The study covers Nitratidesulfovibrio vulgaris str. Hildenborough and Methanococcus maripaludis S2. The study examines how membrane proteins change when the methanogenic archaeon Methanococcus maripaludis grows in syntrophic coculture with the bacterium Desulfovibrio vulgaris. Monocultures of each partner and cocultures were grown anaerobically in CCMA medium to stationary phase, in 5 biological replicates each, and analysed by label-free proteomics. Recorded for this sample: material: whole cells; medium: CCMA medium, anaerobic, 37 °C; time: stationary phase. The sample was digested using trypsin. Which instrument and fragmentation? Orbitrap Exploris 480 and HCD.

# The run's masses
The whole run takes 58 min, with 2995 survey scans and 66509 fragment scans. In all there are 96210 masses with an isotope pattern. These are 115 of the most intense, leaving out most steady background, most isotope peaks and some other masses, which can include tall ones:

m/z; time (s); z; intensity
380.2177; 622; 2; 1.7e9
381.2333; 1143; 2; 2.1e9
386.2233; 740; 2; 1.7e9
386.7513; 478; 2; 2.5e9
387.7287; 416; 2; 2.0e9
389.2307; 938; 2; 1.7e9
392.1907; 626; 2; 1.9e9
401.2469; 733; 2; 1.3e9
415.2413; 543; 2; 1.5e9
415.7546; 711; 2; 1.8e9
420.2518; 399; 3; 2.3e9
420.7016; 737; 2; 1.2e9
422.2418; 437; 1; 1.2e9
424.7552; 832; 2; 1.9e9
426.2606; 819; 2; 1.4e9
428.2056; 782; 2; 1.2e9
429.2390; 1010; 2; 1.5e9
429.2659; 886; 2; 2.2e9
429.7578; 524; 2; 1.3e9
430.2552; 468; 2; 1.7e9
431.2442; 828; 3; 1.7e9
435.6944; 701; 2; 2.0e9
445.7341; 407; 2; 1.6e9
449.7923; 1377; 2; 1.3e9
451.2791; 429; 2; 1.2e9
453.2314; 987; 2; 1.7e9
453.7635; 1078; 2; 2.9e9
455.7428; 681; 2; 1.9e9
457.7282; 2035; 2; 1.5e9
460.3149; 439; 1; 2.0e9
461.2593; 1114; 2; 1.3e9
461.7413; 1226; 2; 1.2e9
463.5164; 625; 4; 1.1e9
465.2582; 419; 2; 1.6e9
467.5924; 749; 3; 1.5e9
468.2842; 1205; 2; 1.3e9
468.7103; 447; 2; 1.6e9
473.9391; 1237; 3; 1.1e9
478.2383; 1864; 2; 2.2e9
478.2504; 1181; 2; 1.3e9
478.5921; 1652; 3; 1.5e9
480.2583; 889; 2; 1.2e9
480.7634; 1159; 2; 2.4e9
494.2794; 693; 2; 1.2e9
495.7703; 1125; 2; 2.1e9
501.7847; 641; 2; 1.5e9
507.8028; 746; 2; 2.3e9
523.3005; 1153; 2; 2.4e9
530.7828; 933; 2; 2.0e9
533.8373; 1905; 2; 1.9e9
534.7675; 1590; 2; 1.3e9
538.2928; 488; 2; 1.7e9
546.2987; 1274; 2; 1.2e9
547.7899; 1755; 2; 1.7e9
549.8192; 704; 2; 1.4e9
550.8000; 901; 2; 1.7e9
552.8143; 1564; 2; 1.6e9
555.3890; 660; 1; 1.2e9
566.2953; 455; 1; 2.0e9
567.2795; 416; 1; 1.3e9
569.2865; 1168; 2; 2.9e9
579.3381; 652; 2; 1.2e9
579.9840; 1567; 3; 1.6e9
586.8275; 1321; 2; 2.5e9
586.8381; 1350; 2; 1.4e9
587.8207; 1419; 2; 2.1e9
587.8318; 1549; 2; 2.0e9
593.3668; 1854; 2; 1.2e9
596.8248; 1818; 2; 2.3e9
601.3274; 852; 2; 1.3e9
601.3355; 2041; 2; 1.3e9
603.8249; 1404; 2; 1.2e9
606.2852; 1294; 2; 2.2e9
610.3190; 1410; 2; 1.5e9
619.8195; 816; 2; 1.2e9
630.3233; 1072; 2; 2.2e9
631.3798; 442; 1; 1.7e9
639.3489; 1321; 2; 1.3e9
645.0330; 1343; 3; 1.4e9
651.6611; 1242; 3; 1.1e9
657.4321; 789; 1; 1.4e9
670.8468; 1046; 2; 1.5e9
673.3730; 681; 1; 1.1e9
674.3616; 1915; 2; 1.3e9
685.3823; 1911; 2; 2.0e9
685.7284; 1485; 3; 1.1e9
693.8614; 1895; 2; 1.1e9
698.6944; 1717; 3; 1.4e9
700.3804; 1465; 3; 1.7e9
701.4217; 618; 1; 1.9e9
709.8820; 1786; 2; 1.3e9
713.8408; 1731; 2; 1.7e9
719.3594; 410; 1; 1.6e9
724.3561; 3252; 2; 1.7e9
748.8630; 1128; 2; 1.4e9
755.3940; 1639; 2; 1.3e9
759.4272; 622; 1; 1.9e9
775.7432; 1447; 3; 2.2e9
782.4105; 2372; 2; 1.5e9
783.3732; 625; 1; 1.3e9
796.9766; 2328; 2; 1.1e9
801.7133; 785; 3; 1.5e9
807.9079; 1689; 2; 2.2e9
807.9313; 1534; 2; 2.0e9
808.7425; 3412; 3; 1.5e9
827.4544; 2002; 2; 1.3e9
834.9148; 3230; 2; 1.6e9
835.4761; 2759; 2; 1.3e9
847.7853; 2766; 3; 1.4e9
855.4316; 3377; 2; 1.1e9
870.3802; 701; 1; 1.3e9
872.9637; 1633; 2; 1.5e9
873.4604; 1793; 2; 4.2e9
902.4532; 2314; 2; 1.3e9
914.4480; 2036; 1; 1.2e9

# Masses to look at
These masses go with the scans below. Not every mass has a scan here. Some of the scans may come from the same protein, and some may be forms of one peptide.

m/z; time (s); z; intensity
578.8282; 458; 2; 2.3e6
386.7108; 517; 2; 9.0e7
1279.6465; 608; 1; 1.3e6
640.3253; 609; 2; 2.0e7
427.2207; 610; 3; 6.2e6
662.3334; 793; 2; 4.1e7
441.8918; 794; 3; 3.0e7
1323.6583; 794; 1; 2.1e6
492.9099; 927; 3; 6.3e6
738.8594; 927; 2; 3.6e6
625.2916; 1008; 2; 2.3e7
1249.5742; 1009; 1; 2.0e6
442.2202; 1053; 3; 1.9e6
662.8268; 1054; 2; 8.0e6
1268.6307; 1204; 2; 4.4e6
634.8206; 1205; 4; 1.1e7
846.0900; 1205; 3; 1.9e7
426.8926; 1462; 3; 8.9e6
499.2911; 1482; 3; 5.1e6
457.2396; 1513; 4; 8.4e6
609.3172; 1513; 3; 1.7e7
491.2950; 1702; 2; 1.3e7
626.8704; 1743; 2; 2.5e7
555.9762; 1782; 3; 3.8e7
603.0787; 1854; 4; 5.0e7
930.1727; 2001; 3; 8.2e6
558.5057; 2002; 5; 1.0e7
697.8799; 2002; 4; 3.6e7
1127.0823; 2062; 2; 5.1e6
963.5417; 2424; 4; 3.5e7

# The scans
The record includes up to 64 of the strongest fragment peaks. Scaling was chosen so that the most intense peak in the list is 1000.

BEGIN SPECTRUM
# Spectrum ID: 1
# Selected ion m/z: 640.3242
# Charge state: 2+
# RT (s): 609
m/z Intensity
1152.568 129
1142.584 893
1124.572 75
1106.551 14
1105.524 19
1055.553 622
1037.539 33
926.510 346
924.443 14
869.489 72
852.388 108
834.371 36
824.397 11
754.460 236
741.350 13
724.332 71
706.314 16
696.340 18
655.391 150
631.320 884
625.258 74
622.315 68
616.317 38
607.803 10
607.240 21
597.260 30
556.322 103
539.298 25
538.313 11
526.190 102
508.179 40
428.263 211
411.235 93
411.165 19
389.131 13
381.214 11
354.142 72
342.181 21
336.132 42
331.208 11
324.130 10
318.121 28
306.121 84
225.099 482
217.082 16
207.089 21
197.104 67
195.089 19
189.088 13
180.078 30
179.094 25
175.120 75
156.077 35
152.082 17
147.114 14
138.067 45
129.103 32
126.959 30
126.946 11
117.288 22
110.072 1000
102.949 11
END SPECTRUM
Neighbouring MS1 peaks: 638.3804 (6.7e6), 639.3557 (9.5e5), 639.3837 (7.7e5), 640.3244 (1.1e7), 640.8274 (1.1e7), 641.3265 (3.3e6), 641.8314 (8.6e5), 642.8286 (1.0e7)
Marked peaks: y1 at 175.120, y3 at 331.208, y4 at 428.263, y5 at 556.322, y6 at 655.391, y7 at 754.460, y8 at 869.489, y9 at 926.510, y10 at 1055.553, y11 at 1142.584, b2 at 225.099, b3 at 354.142, b4 at 411.165, b5 at 526.190, b6 at 625.258, b7 at 724.332, b8 at 852.388, b11 at 1105.524, y4-NH3 at 411.235, y5-NH3 at 539.298, y10-H2O at 1037.539, y11-H2O at 1124.572, b2-H2O at 207.089, b3-H2O at 336.132, b5-H2O at 508.179, b7-H2O at 706.314, b8-H2O at 834.371, a2 at 197.104, a8 at 824.397, precursor-H2O^2 at 631.320, internal-SE-CO at 189.088, internal-SE at 217.082, internal-SEGD at 389.131, H immonium at 110.072
Likeliest peptide: HSEGDVVQPGVR
Reliability: 99%
Protein: Signal peptidase I (lepB, Q72E75, Nitratidesulfovibrio vulgaris)

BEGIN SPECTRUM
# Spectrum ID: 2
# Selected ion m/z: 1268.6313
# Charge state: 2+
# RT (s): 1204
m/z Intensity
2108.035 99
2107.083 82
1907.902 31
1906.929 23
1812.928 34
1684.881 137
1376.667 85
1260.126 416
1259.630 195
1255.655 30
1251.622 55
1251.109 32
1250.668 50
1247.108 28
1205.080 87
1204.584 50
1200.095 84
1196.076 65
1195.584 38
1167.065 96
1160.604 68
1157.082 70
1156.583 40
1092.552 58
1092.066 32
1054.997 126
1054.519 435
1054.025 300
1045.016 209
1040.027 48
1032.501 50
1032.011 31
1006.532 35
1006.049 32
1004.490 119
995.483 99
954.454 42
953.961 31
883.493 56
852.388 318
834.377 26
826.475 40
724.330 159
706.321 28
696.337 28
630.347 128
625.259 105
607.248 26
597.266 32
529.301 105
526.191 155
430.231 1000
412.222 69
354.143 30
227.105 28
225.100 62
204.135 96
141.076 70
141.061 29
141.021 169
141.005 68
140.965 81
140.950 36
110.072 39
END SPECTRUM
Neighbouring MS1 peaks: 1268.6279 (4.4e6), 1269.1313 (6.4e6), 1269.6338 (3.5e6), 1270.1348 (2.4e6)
Relative to scan 1, the neutral mass is about 1256.61 Da heavier. Shared peaks include that scan's b2, b3, b5, b6, b7 and b8. Moved by the same mass: scan 1's y4 to 1684.881 (y16 here), y5 to 1812.928 (y17 here).
Marked peaks: y2 at 204.135, y4 at 430.231, y5 at 529.301, y6 at 630.347, y8 at 826.475, y9 at 883.493, y11 at 1160.604, y16 at 1684.881, y17 at 1812.928, y19^2 at 1006.049, y21^2 at 1092.066, y22^2 at 1156.583, y23^2 at 1200.095, b2 at 225.100, b3 at 354.143, b5 at 526.191, b6 at 625.259, b7 at 724.330, b8 at 852.388, b13 at 1376.667, b18 at 1906.929, b18^2 at 953.961, b19^2 at 1004.490, b20^2 at 1054.025, b22^2 at 1167.065, b23^2 at 1195.584, y4-H2O at 412.222, b6-H2O at 607.248, b7-H2O at 706.321, b8-H2O at 834.377, b19-H2O^2 at 995.483, b20-H2O^2 at 1045.016, a6 at 597.266, a7 at 696.337, precursor-H2O^2 at 1259.630, precursor-NH3^2 at 1260.126, internal-PE at 227.105, H immonium at 110.072, b20^2 iso1 at 1054.519, y22^2 iso1 at 1157.082, b23^2 iso1 at 1196.076
Likeliest peptide: HSEGDVVQPGVRDNYGPVTVPEGK
Reliability: 99%
Protein: Signal peptidase I (lepB, Q72E75, Nitratidesulfovibrio vulgaris)

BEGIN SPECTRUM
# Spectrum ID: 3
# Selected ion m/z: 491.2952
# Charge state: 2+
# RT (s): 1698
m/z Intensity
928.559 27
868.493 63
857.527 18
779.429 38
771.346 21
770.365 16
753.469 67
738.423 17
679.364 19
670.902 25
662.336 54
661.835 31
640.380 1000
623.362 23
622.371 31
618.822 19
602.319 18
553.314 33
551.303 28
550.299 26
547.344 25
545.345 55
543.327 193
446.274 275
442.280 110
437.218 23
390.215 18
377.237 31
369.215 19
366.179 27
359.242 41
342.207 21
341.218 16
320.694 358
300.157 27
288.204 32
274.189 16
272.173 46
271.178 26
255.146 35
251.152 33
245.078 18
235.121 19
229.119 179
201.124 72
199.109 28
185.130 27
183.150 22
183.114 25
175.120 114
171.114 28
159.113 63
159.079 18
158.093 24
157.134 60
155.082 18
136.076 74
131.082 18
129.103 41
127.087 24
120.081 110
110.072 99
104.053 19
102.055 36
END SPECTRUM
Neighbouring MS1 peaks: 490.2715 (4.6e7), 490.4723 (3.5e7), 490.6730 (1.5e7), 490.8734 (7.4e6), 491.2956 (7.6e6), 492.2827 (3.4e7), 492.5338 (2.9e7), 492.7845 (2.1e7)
Marked peaks: y1 at 175.120, y2 at 272.173, y4 at 442.280, y5 at 543.327, y6 at 640.380, y6^2 at 320.694, y7 at 753.469, y7^2 at 377.237, y8 at 868.493, b2 at 229.119, b3 at 342.207, y1-NH3 at 158.093, y2-NH3 at 255.146, y6-H2O at 622.371, a2 at 201.124, internal-TG-CO at 131.082, internal-TG at 159.079, internal-GL at 171.114, internal-PT at 199.109, internal-IPTG at 369.215
Likeliest peptide: LDIPTGLPR
Reliability: 99%
Protein: 2,3-bisphosphoglycerate-dependent phosphoglycerate mutase (gpmA, Q727C0, Nitratidesulfovibrio vulgaris)
Looks chimeric with: LADIHLQVEPHKDYELVSALR, 5+, precursor 490.07. Ions: b2 at 185.130, y2 at 288.204, b3 at 300.157, y3 at 359.242, y4 at 446.274, y5 at 545.345, b5 at 550.299

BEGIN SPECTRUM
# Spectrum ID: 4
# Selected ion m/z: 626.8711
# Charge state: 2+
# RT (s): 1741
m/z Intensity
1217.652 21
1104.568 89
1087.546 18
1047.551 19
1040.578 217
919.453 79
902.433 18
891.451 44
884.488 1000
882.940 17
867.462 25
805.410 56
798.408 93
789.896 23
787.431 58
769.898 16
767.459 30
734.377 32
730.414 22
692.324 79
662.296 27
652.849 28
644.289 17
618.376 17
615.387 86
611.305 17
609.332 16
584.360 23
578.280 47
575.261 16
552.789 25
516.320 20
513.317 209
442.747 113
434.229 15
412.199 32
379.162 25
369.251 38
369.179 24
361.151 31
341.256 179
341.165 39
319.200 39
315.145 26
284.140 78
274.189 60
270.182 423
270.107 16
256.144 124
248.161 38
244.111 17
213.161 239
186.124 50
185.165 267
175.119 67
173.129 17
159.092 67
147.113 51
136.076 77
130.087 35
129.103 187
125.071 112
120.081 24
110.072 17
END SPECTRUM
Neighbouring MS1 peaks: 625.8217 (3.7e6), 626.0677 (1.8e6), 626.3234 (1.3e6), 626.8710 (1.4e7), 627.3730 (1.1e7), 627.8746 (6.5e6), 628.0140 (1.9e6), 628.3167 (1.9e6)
Marked peaks: y1 at 175.119, y2 at 274.189, y4 at 516.320, y5 at 615.387, y6 at 730.414, y7 at 787.431, y8 at 884.488, y8^2 at 442.747, y10 at 1040.578, b2 at 213.161, b3 at 270.182, b4 at 369.251, y8-NH3 at 867.462, a2 at 185.165, a4 at 341.256, internal-VPGD at 369.179, internal-PGDVIE at 611.305
Likeliest peptide: IVGVPGDVIEVR
Reliability: 99%
Protein: Signal peptidase I (lepB, Q72E75, Nitratidesulfovibrio vulgaris)

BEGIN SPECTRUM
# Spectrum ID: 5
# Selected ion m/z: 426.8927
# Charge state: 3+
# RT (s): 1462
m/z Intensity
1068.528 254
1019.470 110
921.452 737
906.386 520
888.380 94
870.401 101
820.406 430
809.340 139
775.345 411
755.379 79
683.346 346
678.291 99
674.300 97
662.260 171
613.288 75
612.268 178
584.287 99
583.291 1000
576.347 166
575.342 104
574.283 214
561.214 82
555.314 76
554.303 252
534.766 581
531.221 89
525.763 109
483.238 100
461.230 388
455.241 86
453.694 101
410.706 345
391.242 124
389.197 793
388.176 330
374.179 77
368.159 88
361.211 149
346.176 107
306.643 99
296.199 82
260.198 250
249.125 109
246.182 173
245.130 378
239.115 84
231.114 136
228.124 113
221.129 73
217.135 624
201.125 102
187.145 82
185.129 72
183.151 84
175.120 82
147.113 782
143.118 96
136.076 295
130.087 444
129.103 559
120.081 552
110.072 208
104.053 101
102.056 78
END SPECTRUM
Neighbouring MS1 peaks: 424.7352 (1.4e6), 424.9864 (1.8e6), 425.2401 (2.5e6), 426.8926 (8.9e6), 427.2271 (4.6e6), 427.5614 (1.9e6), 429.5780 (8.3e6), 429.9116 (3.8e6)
Marked peaks: y1 at 147.113, y2 at 260.198, y3 at 391.242, y4 at 554.303, y5 at 683.346, y6 at 820.406, y6^2 at 410.706, y7 at 921.452, y7^2 at 461.230, y8 at 1068.528, y8^2 at 534.766, y9^2 at 583.291, y9^3 at 389.197, b8 at 1019.470, y1-H2O at 129.103, y1-NH3 at 130.087, y8-H2O^2 at 525.763, y9-H2O^2 at 574.283, a2 at 183.151, internal-PF-CO at 217.135, internal-FT-CO at 221.129, internal-FT-H2O at 231.114, internal-TH at 239.115, internal-PF at 245.130, internal-FT at 249.125, internal-PFT at 346.176, internal-THE at 368.159, internal-PFTH at 483.238, internal-THEY at 531.221, internal-HEYM at 561.214, internal-PFTHEY at 775.345, E immonium at 102.056, M immonium at 104.053, H immonium at 110.072, F immonium at 120.081, Y immonium at 136.076
Likeliest peptide: IPFTHEYMIK
Reliability: 99%
Protein: Signal peptidase I (lepB, Q72E75, Nitratidesulfovibrio vulgaris)

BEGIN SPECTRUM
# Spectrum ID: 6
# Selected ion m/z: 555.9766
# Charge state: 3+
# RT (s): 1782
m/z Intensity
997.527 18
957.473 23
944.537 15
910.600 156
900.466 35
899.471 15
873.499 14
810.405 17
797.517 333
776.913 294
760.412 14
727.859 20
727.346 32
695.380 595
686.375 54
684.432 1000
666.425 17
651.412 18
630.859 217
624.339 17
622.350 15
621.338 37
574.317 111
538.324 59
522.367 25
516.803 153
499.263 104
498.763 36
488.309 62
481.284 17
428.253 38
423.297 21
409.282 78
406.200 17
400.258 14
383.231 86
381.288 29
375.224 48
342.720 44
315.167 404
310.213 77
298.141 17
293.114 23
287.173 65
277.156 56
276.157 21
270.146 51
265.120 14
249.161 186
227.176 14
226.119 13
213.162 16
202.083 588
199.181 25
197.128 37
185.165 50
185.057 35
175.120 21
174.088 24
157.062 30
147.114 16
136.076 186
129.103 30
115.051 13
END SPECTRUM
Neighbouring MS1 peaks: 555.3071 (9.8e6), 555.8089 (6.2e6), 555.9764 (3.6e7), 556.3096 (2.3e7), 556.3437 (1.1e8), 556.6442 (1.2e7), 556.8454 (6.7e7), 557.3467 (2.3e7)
Marked peaks: y1 at 175.120, y5 at 621.338, y8^2 at 481.284, y9^2 at 516.803, y10^2 at 574.317, y11^2 at 630.859, y12^2 at 695.380, y13^2 at 776.913, b2 at 277.156, b3 at 406.200, y6-NH3 at 760.412, y7-NH3 at 873.499, y8-NH3 at 944.537, y11-NH3^2 at 622.350, y12-H2O^2 at 686.375, a2 at 249.161, Y immonium at 136.076
Likeliest peptide: LYELDAALRPVSYR
Reliability: 99%
Protein: 2,3-bisphosphoglycerate-dependent phosphoglycerate mutase (gpmA, Q727C0, Nitratidesulfovibrio vulgaris)
Looks chimeric with: SNIIPVLVEK, 2+, precursor 556.34. Ions: y1 at 147.114, b2 at 202.083, y2 at 276.157, b3 at 315.167, y3 at 375.224, b4 at 428.253, y4 at 488.309, y6 at 684.432, y7 at 797.517, y8 at 910.600

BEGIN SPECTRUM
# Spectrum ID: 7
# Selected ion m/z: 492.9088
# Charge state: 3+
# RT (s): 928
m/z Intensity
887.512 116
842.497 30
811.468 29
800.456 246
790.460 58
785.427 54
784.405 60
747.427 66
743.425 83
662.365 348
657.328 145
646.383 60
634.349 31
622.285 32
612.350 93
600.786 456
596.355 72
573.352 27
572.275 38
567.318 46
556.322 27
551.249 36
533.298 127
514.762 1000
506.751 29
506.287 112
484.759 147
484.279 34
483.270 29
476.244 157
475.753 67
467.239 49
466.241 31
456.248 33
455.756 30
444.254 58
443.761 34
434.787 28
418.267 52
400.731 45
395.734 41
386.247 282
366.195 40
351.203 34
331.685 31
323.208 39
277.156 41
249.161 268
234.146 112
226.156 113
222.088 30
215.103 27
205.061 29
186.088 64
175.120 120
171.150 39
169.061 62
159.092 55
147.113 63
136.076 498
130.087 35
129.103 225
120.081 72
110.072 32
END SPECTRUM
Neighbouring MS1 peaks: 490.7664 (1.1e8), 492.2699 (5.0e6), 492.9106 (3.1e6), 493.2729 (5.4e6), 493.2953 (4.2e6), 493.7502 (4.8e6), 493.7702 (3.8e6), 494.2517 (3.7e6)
Marked peaks: y1 at 175.120, y6^2 at 366.195, y9^2 at 514.762, y10^2 at 572.275, y11^2 at 600.786, y12^2 at 657.328, b2 at 277.156, a2 at 249.161, Y immonium at 136.076
Likeliest peptide: YLGDPAEAEERAR
Reliability: 99%
Protein: 2,3-bisphosphoglycerate-dependent phosphoglycerate mutase (gpmA, Q727C0, Nitratidesulfovibrio vulgaris)

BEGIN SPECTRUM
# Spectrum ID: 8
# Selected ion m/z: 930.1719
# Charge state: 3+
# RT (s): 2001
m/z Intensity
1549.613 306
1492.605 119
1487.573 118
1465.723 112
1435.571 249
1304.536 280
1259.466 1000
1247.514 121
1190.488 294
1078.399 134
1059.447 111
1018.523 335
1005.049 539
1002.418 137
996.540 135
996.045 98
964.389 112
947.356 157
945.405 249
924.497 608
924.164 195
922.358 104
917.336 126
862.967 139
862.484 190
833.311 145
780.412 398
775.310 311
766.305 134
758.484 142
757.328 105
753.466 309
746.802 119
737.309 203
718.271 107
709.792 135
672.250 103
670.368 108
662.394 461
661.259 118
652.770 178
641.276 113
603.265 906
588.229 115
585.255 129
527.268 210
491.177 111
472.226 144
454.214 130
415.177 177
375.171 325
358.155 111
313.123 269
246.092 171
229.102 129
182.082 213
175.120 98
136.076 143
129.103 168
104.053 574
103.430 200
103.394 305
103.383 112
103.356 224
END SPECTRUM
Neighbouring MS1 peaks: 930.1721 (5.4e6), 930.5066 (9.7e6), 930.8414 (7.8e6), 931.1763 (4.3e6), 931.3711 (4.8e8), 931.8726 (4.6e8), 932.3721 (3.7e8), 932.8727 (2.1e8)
Marked peaks: y1 at 175.120, y7 at 753.466, y12^2 at 662.394, y15^2 at 862.484, y18^2 at 1005.049, b7 at 780.412, b13 at 1465.723, b18^2 at 1018.523, y18-H2O^2 at 996.045, y18-NH3^2 at 996.540, precursor-H2O^3 at 924.164, precursor-NH3^3 at 924.497, M immonium at 104.053
Likeliest peptide: ALVMHLDGLDREDVSRLDIPTGLPR
Reliability: 60%
Protein: 2,3-bisphosphoglycerate-dependent phosphoglycerate mutase (gpmA, Q727C0, Nitratidesulfovibrio vulgaris), if the peptide is right

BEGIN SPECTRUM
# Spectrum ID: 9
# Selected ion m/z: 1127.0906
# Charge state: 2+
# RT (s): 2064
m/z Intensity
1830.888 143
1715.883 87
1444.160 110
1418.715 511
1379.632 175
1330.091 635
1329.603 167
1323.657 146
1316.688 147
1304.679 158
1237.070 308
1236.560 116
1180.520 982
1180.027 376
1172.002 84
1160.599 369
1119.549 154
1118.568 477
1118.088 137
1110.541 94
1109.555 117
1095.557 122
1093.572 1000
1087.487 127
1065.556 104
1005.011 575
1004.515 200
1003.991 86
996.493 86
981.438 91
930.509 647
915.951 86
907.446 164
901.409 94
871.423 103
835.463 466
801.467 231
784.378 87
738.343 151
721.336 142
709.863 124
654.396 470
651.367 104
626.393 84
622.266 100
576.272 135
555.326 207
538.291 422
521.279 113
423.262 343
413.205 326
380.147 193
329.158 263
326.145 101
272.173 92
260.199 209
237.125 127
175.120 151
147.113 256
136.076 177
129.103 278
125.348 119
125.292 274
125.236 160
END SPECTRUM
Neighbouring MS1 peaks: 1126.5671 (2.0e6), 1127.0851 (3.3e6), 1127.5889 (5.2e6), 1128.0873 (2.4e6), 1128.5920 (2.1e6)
Marked peaks: y1 at 147.113, y2 at 260.199, y3 at 423.262, y4 at 538.291, y5 at 651.367, y7 at 835.463, y10 at 1160.599, y11 at 1323.657, b3 at 329.158, b5 at 555.326, b6 at 654.396, b7 at 801.467, b8 at 930.509, b9 at 1093.572, b11 at 1304.679, b12 at 1418.715, b12^2 at 709.863, b15 at 1715.883, b16 at 1830.888, b16^2 at 915.951, y1-H2O at 129.103, b16-NH3^2 at 907.446, precursor-H2O^2 at 1118.088, precursor-NH3^2 at 1118.568, internal-PNN at 326.145, internal-PSID at 413.205, internal-PSIDY at 576.272, Y immonium at 136.076
Likeliest peptide: RGDIIVFEYPNNPSIDYIK
Reliability: 99%
Protein: Signal peptidase I (lepB, Q72E75, Nitratidesulfovibrio vulgaris)

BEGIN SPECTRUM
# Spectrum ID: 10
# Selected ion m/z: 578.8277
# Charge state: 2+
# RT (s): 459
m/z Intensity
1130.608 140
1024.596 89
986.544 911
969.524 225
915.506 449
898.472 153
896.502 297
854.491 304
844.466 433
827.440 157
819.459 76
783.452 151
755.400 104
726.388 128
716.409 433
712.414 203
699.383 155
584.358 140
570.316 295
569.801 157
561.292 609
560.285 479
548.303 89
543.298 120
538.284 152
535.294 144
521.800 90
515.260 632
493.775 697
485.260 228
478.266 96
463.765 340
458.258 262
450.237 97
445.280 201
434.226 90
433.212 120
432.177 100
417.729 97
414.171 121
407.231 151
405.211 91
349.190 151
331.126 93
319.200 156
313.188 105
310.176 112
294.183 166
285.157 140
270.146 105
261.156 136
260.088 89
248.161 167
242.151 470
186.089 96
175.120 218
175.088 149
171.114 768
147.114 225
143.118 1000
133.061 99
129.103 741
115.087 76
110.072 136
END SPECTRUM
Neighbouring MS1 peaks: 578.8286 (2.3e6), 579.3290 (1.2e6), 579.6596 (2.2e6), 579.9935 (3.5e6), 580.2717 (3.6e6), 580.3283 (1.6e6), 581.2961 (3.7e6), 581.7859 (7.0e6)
Marked peaks: y1 at 133.061, y2 at 261.156, y6 at 716.409, y7 at 844.466, y8 at 915.506, y8^2 at 458.258, y9 at 986.544, y9^2 at 493.775, b2 at 171.114, b3 at 242.151, b4 at 313.188, b9 at 896.502, b10 at 1024.596, y6-NH3 at 699.383, y7-NH3 at 827.440, y8-NH3 at 898.472, y9-NH3 at 969.524, y9-NH3^2 at 485.260, a2 at 143.118, precursor-NH3^2 at 570.316, internal-QG at 186.089
Likeliest peptide: AVAAQGRLEKN
Reliability: 99%
Protein: 2,3-bisphosphoglycerate-dependent phosphoglycerate mutase (gpmA, Q727C0, Nitratidesulfovibrio vulgaris)

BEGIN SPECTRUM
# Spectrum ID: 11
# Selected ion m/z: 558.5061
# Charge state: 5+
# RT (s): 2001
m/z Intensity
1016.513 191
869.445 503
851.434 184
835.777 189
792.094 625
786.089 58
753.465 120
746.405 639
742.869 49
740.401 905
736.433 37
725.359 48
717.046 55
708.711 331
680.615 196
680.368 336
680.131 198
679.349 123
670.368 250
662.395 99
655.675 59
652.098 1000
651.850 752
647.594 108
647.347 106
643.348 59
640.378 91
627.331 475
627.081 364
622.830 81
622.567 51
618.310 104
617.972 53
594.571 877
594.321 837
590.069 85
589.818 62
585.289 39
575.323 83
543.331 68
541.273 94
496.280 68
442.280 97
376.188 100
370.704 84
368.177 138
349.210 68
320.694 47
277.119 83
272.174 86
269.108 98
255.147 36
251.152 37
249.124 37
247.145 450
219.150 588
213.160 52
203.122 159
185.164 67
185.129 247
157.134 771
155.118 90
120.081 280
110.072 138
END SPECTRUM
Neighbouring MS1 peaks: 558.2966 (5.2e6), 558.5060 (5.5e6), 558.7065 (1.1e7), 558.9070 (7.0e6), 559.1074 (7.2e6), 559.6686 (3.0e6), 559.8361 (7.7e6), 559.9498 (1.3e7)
Against scan 3, this peptide measures about 1806.92 Da heavier. The peaks in common include that scan's y2, y4, y5, y6, y6^2 and y7.
Marked peaks: y2 at 272.174, y4 at 442.280, y5 at 543.331, y6 at 640.378, y6^2 at 320.694, y7 at 753.465, y12^2 at 662.395, y15^3 at 575.323, y18^3 at 670.368, y19^3 at 708.711, y20^3 at 746.405, y21^3 at 792.094, y22^3 at 835.777, b2 at 185.129, b18^3 at 679.349, b19^3 at 717.046, y2-NH3 at 255.147, y7-NH3 at 736.433, a2 at 157.134, internal-VMH at 368.177, H immonium at 110.072
Likeliest peptide: ALVMHLDGLDREDVSRLDIPTGLPR
Reliability: 99%
Protein: 2,3-bisphosphoglycerate-dependent phosphoglycerate mutase (gpmA, Q727C0, Nitratidesulfovibrio vulgaris)
Looks chimeric with: VFEPFFTTK, 2+, precursor 558.30. Ions: b2 at 247.145, y3 at 349.210, b3 at 376.188, y4 at 496.280, y5 at 643.348, y6 at 740.401, y7 at 869.445, y8 at 1016.513

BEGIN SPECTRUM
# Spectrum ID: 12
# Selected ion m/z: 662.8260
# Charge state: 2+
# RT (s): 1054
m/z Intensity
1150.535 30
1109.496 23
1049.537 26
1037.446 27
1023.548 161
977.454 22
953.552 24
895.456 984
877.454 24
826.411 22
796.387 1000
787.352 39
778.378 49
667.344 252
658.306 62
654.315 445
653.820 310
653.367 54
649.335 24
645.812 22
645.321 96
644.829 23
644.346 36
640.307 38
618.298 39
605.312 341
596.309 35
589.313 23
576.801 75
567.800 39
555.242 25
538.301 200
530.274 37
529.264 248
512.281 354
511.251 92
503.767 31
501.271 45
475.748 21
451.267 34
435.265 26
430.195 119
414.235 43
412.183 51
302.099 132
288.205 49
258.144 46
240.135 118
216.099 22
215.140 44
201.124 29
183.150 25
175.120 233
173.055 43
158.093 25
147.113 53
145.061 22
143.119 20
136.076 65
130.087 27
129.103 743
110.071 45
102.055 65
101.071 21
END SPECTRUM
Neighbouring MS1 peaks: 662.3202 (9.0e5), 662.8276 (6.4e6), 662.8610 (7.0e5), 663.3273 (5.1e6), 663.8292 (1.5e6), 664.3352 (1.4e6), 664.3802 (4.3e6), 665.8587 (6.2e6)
Marked peaks: y1 at 175.120, y2 at 288.205, y3 at 451.267, y4 at 538.301, y5 at 667.344, y6 at 796.387, y7 at 895.456, y8 at 1023.548, y8^2 at 512.281, y9^2 at 576.801, y10^2 at 605.312, b2 at 173.055, b3 at 302.099, b4 at 430.195, b5 at 529.264, b6 at 658.306, b7 at 787.352, b9 at 1037.446, b10 at 1150.535, y1-NH3 at 158.093, y5-H2O at 649.335, y6-H2O at 778.378, y8-NH3^2 at 503.767, y9-H2O^2 at 567.800, y10-H2O^2 at 596.309, b4-H2O at 412.183, b5-H2O at 511.251, a2 at 145.061, a5 at 501.271, precursor-H2O^2 at 653.820, precursor-NH3^2 at 654.315, internal-EK-H2O at 240.135, internal-EK at 258.144, internal-GEKV at 414.235, E immonium at 102.055, Y immonium at 136.076
Likeliest peptide: N[+0.9840]GEKVEESYIR
Reliability: 99%
Protein: Signal peptidase I (lepB, Q72E75, Nitratidesulfovibrio vulgaris)

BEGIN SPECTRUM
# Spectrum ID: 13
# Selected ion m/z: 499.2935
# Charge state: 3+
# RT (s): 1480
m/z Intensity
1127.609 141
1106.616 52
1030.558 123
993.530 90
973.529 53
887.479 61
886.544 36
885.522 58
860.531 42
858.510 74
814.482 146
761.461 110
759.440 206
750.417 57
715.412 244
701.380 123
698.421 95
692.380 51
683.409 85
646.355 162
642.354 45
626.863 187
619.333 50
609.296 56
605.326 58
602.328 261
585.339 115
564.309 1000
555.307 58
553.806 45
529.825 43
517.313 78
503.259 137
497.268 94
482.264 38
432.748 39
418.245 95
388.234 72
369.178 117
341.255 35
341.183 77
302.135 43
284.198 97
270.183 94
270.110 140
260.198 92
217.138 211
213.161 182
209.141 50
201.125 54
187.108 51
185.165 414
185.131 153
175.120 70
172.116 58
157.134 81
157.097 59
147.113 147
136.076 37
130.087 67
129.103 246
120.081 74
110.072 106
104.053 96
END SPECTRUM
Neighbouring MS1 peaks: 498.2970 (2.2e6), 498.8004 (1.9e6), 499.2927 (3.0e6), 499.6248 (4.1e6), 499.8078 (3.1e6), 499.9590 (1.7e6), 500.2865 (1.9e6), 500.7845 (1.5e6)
Against scan 4, this peptide measures about 243.13 Da heavier. Recurring here: that scan's b2 and b3. Shifted by that mass: scan 4's y1 to 418.245 (y3 here), y2 to 517.313 (y4 here), y4 to 759.440 (y6 here), y5 to 858.510 (y7 here), y6 to 973.529 (y8 here).
Marked peaks: y1 at 147.113, y3 at 418.245, y4 at 517.313, y5 at 646.355, y6 at 759.440, y7 at 858.510, y8 at 973.529, y9 at 1030.558, y10 at 1127.609, y10^2 at 564.309, y12^2 at 642.354, b2 at 213.161, b3 at 270.183, y1-H2O at 129.103, y1-NH3 at 130.087, y10-H2O^2 at 555.307, y11-NH3^2 at 605.326, a2 at 185.165, internal-VG at 157.097, internal-PGD at 270.110, internal-VPGD at 369.178, internal-PGDVI at 482.264
Likeliest peptide: IVGVPGDVIEVRDK
Reliability: 99%
Protein: Signal peptidase I (lepB, Q72E75, Nitratidesulfovibrio vulgaris)

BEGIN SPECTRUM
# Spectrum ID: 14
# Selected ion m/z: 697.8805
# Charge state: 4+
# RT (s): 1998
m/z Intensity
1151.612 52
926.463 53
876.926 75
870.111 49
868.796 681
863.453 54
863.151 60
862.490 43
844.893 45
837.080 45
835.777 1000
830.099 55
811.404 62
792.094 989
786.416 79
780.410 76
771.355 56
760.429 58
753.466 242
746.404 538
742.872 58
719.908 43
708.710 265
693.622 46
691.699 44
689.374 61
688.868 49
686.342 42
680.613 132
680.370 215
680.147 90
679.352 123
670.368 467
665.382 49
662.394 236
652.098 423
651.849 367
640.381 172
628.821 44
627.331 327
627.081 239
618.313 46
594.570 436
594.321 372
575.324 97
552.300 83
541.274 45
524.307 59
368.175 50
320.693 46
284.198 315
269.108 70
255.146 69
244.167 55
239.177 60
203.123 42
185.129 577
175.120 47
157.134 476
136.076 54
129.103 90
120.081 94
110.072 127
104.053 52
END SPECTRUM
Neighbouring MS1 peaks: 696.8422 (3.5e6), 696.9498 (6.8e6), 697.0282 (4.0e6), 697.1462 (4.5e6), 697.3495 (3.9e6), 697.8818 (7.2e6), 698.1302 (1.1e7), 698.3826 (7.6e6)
Same neutral mass as scan 11, at another charge and at about the same time. Shared peaks include scan 11's y7, y12^2, y15^3, y18^3, y19^3, y20^3, y21^3 and y22^3.
Marked peaks: y1 at 175.120, y6 at 640.381, y6^2 at 320.693, y7 at 753.466, y12^2 at 662.394, y13^2 at 719.908, y15^3 at 575.324, y18^3 at 670.368, y19^3 at 708.710, y20^3 at 746.404, y21^3 at 792.094, y22^3 at 835.777, y22^4 at 627.081, y23^3 at 868.796, y23^4 at 651.849, b2 at 185.129, b3 at 284.198, b5 at 552.300, b6 at 665.382, b7 at 780.410, b18^3 at 679.352, y2-NH3 at 255.146, a2 at 157.134, a5 at 524.307, precursor-NH3^4 at 693.622, internal-MH at 269.108, internal-VMH at 368.175, M immonium at 104.053, H immonium at 110.072, y22^4 iso1 at 627.331, y23^4 iso1 at 652.098
Likeliest peptide: ALVMHLDGLDREDVSRLDIPTGLPR
Reliability: 99%
Protein: 2,3-bisphosphoglycerate-dependent phosphoglycerate mutase (gpmA, Q727C0, Nitratidesulfovibrio vulgaris)

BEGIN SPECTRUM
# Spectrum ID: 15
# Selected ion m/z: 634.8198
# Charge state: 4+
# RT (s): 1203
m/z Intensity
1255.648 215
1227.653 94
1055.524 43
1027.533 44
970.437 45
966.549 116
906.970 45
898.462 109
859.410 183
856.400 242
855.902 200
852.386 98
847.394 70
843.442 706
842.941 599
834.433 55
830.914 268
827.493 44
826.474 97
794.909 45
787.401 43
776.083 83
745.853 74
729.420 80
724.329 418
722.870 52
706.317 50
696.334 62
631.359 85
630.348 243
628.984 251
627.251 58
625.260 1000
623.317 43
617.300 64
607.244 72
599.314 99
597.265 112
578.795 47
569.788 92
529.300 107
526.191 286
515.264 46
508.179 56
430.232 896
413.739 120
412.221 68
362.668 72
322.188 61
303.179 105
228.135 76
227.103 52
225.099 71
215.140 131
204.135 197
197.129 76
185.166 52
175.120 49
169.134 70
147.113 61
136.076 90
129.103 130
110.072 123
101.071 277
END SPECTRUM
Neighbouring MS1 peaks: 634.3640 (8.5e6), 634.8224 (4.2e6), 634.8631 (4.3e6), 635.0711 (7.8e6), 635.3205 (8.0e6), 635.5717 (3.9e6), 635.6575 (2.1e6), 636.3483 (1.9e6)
Same neutral mass as scan 2, in a different charge state and at about the same time. The peaks in common include that scan's b6, b7, b8, y2, y4, y5, y6 and y8.
Marked peaks: y1 at 147.113, y2 at 204.135, y4 at 430.232, y5 at 529.300, y6 at 630.348, y7 at 729.420, y8 at 826.474, y8^2 at 413.739, y16^2 at 842.941, y17^2 at 906.970, y22^4 at 578.795, b2 at 225.099, b5 at 526.191, b6 at 625.260, b7 at 724.329, b7^2 at 362.668, b8 at 852.386, b14^2 at 745.853, b16^2 at 855.902, y1-H2O at 129.103, y4-H2O at 412.221, y10-NH3^2 at 515.264, y16-NH3^2 at 834.433, y17-NH3^2 at 898.462, b5-H2O at 508.179, b6-H2O at 607.244, b7-H2O at 706.317, a6 at 597.265, a7 at 696.334, internal-PV-CO at 169.134, internal-PV at 197.129, internal-PE at 227.103, internal-VQ at 228.135, Q immonium at 101.071, H immonium at 110.072, Y immonium at 136.076, y16^2 iso1 at 843.442, b16^2 iso1 at 856.400
Likeliest peptide: HSEGDVVQPGVRDNYGPVTVPEGK
Reliability: 99%
Protein: Signal peptidase I (lepB, Q72E75, Nitratidesulfovibrio vulgaris)

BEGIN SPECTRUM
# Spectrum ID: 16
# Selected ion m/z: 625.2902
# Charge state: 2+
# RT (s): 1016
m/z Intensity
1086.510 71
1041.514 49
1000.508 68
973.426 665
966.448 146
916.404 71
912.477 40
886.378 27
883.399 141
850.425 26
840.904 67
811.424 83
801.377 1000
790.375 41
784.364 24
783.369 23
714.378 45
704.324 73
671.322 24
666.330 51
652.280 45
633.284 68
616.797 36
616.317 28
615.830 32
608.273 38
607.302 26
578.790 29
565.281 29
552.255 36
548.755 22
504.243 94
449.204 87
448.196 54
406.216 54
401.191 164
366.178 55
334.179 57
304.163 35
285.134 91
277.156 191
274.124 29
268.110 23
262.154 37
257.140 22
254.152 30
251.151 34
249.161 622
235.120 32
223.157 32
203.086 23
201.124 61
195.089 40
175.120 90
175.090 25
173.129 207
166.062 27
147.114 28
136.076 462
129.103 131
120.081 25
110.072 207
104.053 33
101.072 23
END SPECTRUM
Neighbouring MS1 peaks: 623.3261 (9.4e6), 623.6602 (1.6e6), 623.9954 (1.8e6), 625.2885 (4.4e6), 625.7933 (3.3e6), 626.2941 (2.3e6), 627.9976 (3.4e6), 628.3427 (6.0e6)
Against scan 7, the neutral mass is about 227.14 Da lighter. The peaks in common include that scan's b2 and y1. Moved by the same mass, divided by the ion's charge: that scan's y9^2 to 401.191 (y7^2 here).
Marked peaks: y1 at 175.120, y2 at 304.163, y4 at 504.243, y5 at 633.284, y6 at 704.324, y7 at 801.377, y7^2 at 401.191, y8 at 916.404, y9 at 973.426, y10 at 1086.510, b2 at 277.156, b3 at 334.179, b4 at 449.204, y7-H2O at 783.369, a2 at 249.161, Y immonium at 136.076
Likeliest peptide: YLGDPAEAEER
Reliability: 99%
Protein: 2,3-bisphosphoglycerate-dependent phosphoglycerate mutase (gpmA, Q727C0, Nitratidesulfovibrio vulgaris)

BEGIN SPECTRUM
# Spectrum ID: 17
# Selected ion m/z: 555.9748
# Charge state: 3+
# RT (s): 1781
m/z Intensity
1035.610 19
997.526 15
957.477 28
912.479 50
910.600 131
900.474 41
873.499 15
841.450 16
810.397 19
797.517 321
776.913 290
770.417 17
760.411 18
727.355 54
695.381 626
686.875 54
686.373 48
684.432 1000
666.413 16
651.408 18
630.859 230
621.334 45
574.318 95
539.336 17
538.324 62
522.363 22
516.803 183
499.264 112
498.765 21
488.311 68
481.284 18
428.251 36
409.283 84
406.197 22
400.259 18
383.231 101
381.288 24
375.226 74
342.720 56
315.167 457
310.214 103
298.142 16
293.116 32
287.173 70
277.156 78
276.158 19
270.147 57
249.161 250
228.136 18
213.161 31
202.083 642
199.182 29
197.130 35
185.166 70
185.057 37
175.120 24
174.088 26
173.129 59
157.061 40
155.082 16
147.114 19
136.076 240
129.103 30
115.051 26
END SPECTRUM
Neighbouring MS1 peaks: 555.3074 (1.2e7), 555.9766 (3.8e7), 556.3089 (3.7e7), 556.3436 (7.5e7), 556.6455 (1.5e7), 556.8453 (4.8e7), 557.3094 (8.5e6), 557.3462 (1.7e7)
The same precursor as scan 6 and at about the same time. Recurring here: that scan's y1, y5, y8^2, y9^2, y10^2, y11^2, y12^2 and y13^2.
Marked peaks: y1 at 175.120, y5 at 621.334, y8^2 at 481.284, y9^2 at 516.803, y10^2 at 574.318, y11^2 at 630.859, y12^2 at 695.381, y13^2 at 776.913, b2 at 277.156, b3 at 406.197, y6-NH3 at 760.411, y7-NH3 at 873.499, y12-H2O^2 at 686.373, a2 at 249.161, Y immonium at 136.076, y12-H2O^2 iso1 at 686.875
Likeliest peptide: LYELDAALRPVSYR
Reliability: 99%
Protein: 2,3-bisphosphoglycerate-dependent phosphoglycerate mutase (gpmA, Q727C0, Nitratidesulfovibrio vulgaris)
Looks chimeric with: SNIIPVLVEK, 2+, precursor 556.34. Ions: y1 at 147.114, b2 at 202.083, y2 at 276.158, b3 at 315.167, y3 at 375.226, b4 at 428.251, y4 at 488.311, y6 at 684.432, y7 at 797.517, y8 at 910.600

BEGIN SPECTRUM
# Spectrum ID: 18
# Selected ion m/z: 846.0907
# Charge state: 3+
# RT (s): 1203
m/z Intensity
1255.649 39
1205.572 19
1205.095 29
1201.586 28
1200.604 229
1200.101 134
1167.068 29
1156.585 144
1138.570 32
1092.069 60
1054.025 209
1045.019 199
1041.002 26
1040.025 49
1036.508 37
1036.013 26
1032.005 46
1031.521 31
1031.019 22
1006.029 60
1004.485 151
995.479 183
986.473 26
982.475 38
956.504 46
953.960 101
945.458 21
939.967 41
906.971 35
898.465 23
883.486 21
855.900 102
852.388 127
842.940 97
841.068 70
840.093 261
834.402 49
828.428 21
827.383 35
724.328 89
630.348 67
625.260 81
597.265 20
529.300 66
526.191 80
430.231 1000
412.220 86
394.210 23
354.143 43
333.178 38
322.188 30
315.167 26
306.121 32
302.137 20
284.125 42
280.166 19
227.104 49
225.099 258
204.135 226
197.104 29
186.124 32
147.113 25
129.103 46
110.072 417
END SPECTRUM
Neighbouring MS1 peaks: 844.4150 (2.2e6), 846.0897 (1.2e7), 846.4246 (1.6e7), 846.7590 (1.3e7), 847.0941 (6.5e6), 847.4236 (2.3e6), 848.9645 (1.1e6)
The same neutral mass as scan 15, at another charge and at about the same time. Shared peaks include that scan's b16^2, y1, y2, y4, y5, y6, y16^2 and y17^2.
Marked peaks: y1 at 147.113, y2 at 204.135, y3 at 333.178, y4 at 430.231, y5 at 529.300, y6 at 630.348, y9 at 883.486, y16^2 at 842.940, y17^2 at 906.971, y18^2 at 956.504, y19^2 at 1006.029, y21^2 at 1092.069, y22^2 at 1156.585, y23^2 at 1200.101, b2 at 225.099, b3 at 354.143, b5 at 526.191, b6 at 625.260, b7 at 724.328, b8 at 852.388, b15^2 at 827.383, b16^2 at 855.900, b18^2 at 953.960, b19^2 at 1004.485, b20^2 at 1054.025, b22^2 at 1167.068, y1-H2O at 129.103, y2-H2O at 186.124, y3-H2O at 315.167, y4-H2O at 412.220, b19-H2O^2 at 995.479, b20-H2O^2 at 1045.019, a2 at 197.104, a6 at 597.265, precursor-H2O^3 at 840.093, internal-PE at 227.104, internal-PEG at 284.125, H immonium at 110.072, y23^2 iso1 at 1200.604
Likeliest peptide: HSEGDVVQPGVRDNYGPVTVPEGK
Reliability: 99%
Protein: Signal peptidase I (lepB, Q72E75, Nitratidesulfovibrio vulgaris)

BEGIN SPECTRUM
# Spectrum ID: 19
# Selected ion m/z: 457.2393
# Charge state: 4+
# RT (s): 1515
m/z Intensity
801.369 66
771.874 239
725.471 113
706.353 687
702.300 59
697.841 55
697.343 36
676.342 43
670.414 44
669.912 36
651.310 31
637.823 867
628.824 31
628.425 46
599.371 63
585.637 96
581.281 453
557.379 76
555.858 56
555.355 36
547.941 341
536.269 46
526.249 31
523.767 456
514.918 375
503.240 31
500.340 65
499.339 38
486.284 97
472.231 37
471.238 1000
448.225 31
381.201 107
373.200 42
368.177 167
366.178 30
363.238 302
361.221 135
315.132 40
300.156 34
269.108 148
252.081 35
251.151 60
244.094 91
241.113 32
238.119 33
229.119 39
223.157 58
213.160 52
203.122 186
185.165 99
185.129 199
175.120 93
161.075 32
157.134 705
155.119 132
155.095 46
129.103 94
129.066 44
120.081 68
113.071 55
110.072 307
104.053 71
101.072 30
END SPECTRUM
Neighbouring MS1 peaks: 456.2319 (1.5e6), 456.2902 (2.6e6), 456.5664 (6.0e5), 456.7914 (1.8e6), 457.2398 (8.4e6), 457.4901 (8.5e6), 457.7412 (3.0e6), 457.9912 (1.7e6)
Relative to scan 14, the neutral mass is about 962.56 Da lighter. Shared peaks include scan 14's b2 and y1. Shifted by that mass, divided by the ion's charge: scan 14's y21^3 to 471.238 (y12^3 here), y22^3 to 514.918 (y13^3 here), y23^3 to 547.941 (y14^3 here).
Marked peaks: y1 at 175.120, y3 at 361.221, y6^2 at 381.201, y9^2 at 523.767, y10^2 at 581.281, y11^2 at 637.823, y12^2 at 706.353, y12^3 at 471.238, y13^2 at 771.874, y13^3 at 514.918, y14^3 at 547.941, y15^3 at 585.637, b2 at 185.129, y11-H2O^2 at 628.824, y12-H2O^2 at 697.343, y12-NH3^2 at 697.841, a2 at 157.134, internal-LV-CO at 185.165, internal-LV at 213.160, internal-HL-CO at 223.157, internal-LD at 229.119, internal-MH-CO at 241.113, internal-HL at 251.151, internal-MH at 269.108, internal-HLD at 366.178, internal-VMH at 368.177, M immonium at 104.053, H immonium at 110.072
Likeliest peptide: ALVMHLDGLDREDVSR
Reliability: 99%
Protein: 2,3-bisphosphoglycerate-dependent phosphoglycerate mutase (gpmA, Q727C0, Nitratidesulfovibrio vulgaris)

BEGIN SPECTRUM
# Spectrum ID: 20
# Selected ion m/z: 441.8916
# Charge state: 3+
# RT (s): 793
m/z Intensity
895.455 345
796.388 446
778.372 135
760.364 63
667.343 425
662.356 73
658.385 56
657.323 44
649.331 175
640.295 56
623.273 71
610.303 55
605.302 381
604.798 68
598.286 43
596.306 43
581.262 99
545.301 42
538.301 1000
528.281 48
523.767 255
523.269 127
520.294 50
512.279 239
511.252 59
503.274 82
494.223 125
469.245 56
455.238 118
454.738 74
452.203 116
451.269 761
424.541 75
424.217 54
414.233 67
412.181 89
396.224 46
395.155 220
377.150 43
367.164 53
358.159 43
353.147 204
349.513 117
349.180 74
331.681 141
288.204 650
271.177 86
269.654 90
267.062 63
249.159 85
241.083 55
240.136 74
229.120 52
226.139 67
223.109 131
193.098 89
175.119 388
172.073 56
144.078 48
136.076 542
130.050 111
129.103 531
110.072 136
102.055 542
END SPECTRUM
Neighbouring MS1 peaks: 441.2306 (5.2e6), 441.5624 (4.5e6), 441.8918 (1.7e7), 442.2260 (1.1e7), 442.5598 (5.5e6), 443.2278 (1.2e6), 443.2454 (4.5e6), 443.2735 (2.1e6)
Relative to scan 12, this peptide measures about 0.98 Da lighter. Shared peaks include that scan's y1, y2, y3, y4, y5, y6, y7 and y8^2. Shifted by that mass: that scan's b2 to 172.073, b5 to 528.281, b6 to 657.323.
Marked peaks: y1 at 175.119, y2 at 288.204, y3 at 451.269, y3^2 at 226.139, y4 at 538.301, y4^2 at 269.654, y5 at 667.343, y6 at 796.388, y7 at 895.455, y8^2 at 512.279, b2 at 172.073, b5 at 528.281, b6 at 657.323, y2-NH3 at 271.177, y4-H2O at 520.294, y5-H2O at 649.331, y6-H2O at 778.372, y8-H2O^2 at 503.274, y10-H2O^2 at 596.306, b4-NH3 at 412.181, b5-NH3 at 511.252, b6-NH3 at 640.295, a2 at 144.078, internal-VE at 229.120, E immonium at 102.055, Y immonium at 136.076
Likeliest peptide: NGEKVEESYIR
Reliability: 99%
Protein: Signal peptidase I (lepB, Q72E75, Nitratidesulfovibrio vulgaris)

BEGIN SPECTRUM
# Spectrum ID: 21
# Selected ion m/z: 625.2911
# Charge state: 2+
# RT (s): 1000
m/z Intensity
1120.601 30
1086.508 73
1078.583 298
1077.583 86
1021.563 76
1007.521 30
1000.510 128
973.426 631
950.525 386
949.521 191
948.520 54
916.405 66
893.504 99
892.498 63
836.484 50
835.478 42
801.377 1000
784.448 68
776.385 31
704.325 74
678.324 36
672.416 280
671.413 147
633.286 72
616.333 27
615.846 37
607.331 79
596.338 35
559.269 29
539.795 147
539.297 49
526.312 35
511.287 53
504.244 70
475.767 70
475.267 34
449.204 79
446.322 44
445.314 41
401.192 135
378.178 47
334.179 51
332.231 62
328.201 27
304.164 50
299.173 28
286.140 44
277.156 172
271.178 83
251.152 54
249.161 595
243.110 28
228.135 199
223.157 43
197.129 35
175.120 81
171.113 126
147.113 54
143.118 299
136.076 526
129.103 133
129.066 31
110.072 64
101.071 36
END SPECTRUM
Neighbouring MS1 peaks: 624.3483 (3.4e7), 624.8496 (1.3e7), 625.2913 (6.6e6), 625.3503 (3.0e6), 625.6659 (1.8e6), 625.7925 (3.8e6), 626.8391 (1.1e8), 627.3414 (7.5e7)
The same precursor as scan 16 and at about the same time. Recurring here: scan 16's y4, y5, y6, y7, y7^2, y8, y9 and y10.
Marked peaks: y1 at 175.120, y2 at 304.164, y4 at 504.244, y5 at 633.286, y6 at 704.325, y7 at 801.377, y7^2 at 401.192, y8 at 916.405, y9 at 973.426, y10 at 1086.508, b2 at 277.156, b3 at 334.179, b4 at 449.204, a2 at 249.161, internal-LGD at 286.140, Y immonium at 136.076
Likeliest peptide: YLGDPAEAEER
Reliability: 99%
Protein: 2,3-bisphosphoglycerate-dependent phosphoglycerate mutase (gpmA, Q727C0, Nitratidesulfovibrio vulgaris)
Looks chimeric with: GLGAGGYPEIGKK, 2+, precursor 623.85. Ions: y1 at 147.113, b2 at 171.113, b3 at 228.135, b4 at 299.173, y3 at 332.231, y4 at 445.314, y6 at 671.413, y9 at 948.520

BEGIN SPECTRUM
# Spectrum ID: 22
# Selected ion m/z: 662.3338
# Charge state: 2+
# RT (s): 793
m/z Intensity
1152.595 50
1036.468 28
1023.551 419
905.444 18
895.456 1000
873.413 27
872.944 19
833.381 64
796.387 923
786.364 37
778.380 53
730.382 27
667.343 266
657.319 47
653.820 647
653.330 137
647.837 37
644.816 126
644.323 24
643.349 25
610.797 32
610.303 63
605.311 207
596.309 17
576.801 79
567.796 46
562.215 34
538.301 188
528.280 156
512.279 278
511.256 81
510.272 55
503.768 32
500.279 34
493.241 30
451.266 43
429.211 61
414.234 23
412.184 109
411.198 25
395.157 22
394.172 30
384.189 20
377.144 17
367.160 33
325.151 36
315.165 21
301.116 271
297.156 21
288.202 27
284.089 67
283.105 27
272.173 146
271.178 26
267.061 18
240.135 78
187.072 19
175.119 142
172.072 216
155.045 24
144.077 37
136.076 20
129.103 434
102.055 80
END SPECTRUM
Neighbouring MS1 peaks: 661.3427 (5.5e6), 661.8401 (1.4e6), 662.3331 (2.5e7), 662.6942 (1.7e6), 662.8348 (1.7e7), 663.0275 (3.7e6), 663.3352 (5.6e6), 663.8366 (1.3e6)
The same neutral mass as scan 20, at another charge and at about the same time. Shared peaks include scan 20's y1, y2, y3, y4, y5, y6, y7 and y8^2.
Marked peaks: y1 at 175.119, y2 at 288.202, y3 at 451.266, y4 at 538.301, y5 at 667.343, y6 at 796.387, y7 at 895.456, y8 at 1023.551, y8^2 at 512.279, y9 at 1152.595, y9^2 at 576.801, y10^2 at 605.311, b2 at 172.072, b3 at 301.116, b4 at 429.211, b5 at 528.280, b6 at 657.319, b7 at 786.364, b9 at 1036.468, y2-NH3 at 271.178, y6-H2O at 778.380, y8-NH3^2 at 503.768, y9-H2O^2 at 567.796, y10-H2O^2 at 596.309, b2-NH3 at 155.045, b3-H2O at 283.105, b3-NH3 at 284.089, b4-H2O at 411.198, b4-NH3 at 412.184, b5-H2O at 510.272, b5-NH3 at 511.256, a2 at 144.077, precursor-H2O^2 at 653.330, precursor-NH3^2 at 653.820, internal-GE at 187.072, internal-GEK-H2O at 297.156, internal-GEK at 315.165, internal-GEKV at 414.234, E immonium at 102.055, Y immonium at 136.076
Likeliest peptide: NGEKVEESYIR
Reliability: 99%
Protein: Signal peptidase I (lepB, Q72E75, Nitratidesulfovibrio vulgaris)

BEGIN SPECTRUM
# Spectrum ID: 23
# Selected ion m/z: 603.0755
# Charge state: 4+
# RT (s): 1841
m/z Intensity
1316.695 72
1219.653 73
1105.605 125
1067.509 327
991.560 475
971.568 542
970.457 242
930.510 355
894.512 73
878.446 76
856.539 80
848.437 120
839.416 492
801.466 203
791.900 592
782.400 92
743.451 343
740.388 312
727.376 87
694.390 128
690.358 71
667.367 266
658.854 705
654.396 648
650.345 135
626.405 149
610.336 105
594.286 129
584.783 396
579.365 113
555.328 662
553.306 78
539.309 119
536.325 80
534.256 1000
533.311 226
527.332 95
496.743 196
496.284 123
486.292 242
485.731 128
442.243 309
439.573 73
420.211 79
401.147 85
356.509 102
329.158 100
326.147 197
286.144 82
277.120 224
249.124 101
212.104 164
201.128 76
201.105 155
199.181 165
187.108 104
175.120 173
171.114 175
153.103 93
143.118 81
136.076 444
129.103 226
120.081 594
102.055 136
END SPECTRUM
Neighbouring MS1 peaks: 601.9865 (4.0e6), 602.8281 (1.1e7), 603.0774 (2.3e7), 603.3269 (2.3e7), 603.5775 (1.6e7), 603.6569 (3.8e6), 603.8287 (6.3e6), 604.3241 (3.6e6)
Against scan 9, this peptide measures about 156.11 Da heavier. Recurring here: scan 9's b3, b5, b6, b7 and b8. Shifted by that mass: scan 9's y3 to 579.365 (y4 here), y4 to 694.390 (y5 here), y7 to 991.560 (y8 here), y10 to 1316.695 (y11 here).
Marked peaks: y1 at 175.120, y4 at 579.365, y5 at 694.390, y7 at 894.512, y8 at 991.560, y8^2 at 496.284, y9 at 1105.605, y9^2 at 553.306, y10 at 1219.653, y11 at 1316.695, y11^2 at 658.854, y11^3 at 439.573, y12^2 at 740.388, y14^2 at 878.446, b3 at 329.158, b4 at 442.243, b5 at 555.328, b6 at 654.396, b7 at 801.466, b8 at 930.510, y11-NH3^2 at 650.345, a5 at 527.332, a6 at 626.405, internal-PN at 212.104, internal-FE-CO at 249.124, internal-FE at 277.120, internal-PNN at 326.147, E immonium at 102.055, F immonium at 120.081, Y immonium at 136.076
Likeliest peptide: RGDIIVFEYPNNPSIDYIKR
Reliability: 99%
Protein: Signal peptidase I (lepB, Q72E75, Nitratidesulfovibrio vulgaris)

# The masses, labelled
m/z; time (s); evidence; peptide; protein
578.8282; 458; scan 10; AVAAQGRLEKN; gpmA
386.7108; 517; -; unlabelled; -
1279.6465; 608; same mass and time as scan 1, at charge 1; HSEGDVVQPGVR; lepB
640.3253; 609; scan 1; HSEGDVVQPGVR; lepB
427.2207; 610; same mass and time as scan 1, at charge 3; HSEGDVVQPGVR; lepB
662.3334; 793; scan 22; NGEKVEESYIR; lepB
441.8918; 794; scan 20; NGEKVEESYIR; lepB
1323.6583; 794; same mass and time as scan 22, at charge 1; NGEKVEESYIR; lepB
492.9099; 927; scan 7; YLGDPAEAEERAR; gpmA
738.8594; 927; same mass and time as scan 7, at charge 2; YLGDPAEAEERAR; gpmA
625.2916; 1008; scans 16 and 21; YLGDPAEAEER; gpmA
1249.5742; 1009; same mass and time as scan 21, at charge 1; YLGDPAEAEER; gpmA
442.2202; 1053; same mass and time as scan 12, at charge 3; N[+0.9840]GEKVEESYIR; lepB
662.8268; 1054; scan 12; N[+0.9840]GEKVEESYIR; lepB
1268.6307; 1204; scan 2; HSEGDVVQPGVRDNYGPVTVPEGK; lepB
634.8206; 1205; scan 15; HSEGDVVQPGVRDNYGPVTVPEGK; lepB
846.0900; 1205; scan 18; HSEGDVVQPGVRDNYGPVTVPEGK; lepB
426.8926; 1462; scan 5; IPFTHEYMIK; lepB
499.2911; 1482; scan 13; IVGVPGDVIEVRDK; lepB
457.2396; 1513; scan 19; ALVMHLDGLDREDVSR; gpmA
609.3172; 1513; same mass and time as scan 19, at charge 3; ALVMHLDGLDREDVSR; gpmA
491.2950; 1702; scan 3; LDIPTGLPR; gpmA
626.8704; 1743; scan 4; IVGVPGDVIEVR; lepB
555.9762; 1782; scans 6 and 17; LYELDAALRPVSYR; gpmA
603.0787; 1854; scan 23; RGDIIVFEYPNNPSIDYIKR; lepB
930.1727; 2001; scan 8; ALVMHLDGLDREDVSRLDIPTGLPR (uncertain); gpmA, if the peptide is right
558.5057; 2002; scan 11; ALVMHLDGLDREDVSRLDIPTGLPR; gpmA
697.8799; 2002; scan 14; ALVMHLDGLDREDVSRLDIPTGLPR; gpmA
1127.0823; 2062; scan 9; RGDIIVFEYPNNPSIDYIK; lepB
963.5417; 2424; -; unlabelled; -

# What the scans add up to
- Scans 1, 2, 4, 5, 9, 12, 13, 15, 18, 20, 22 and 23: 8 peptides of Signal peptidase I (lepB, Q72E75, Nitratidesulfovibrio vulgaris). These scans cover residues 60-69, 75-108 and 113-147 of its 199 residues.
- Scans 3, 6, 7, 10, 11, 14, 16, 17, 19 and 21: 7 peptides of 2,3-bisphosphoglycerate-dependent phosphoglycerate mutase (gpmA, Q727C0, Nitratidesulfovibrio vulgaris). These scans cover residues 188-250 of its 250 residues. Scan 8 may belong here too.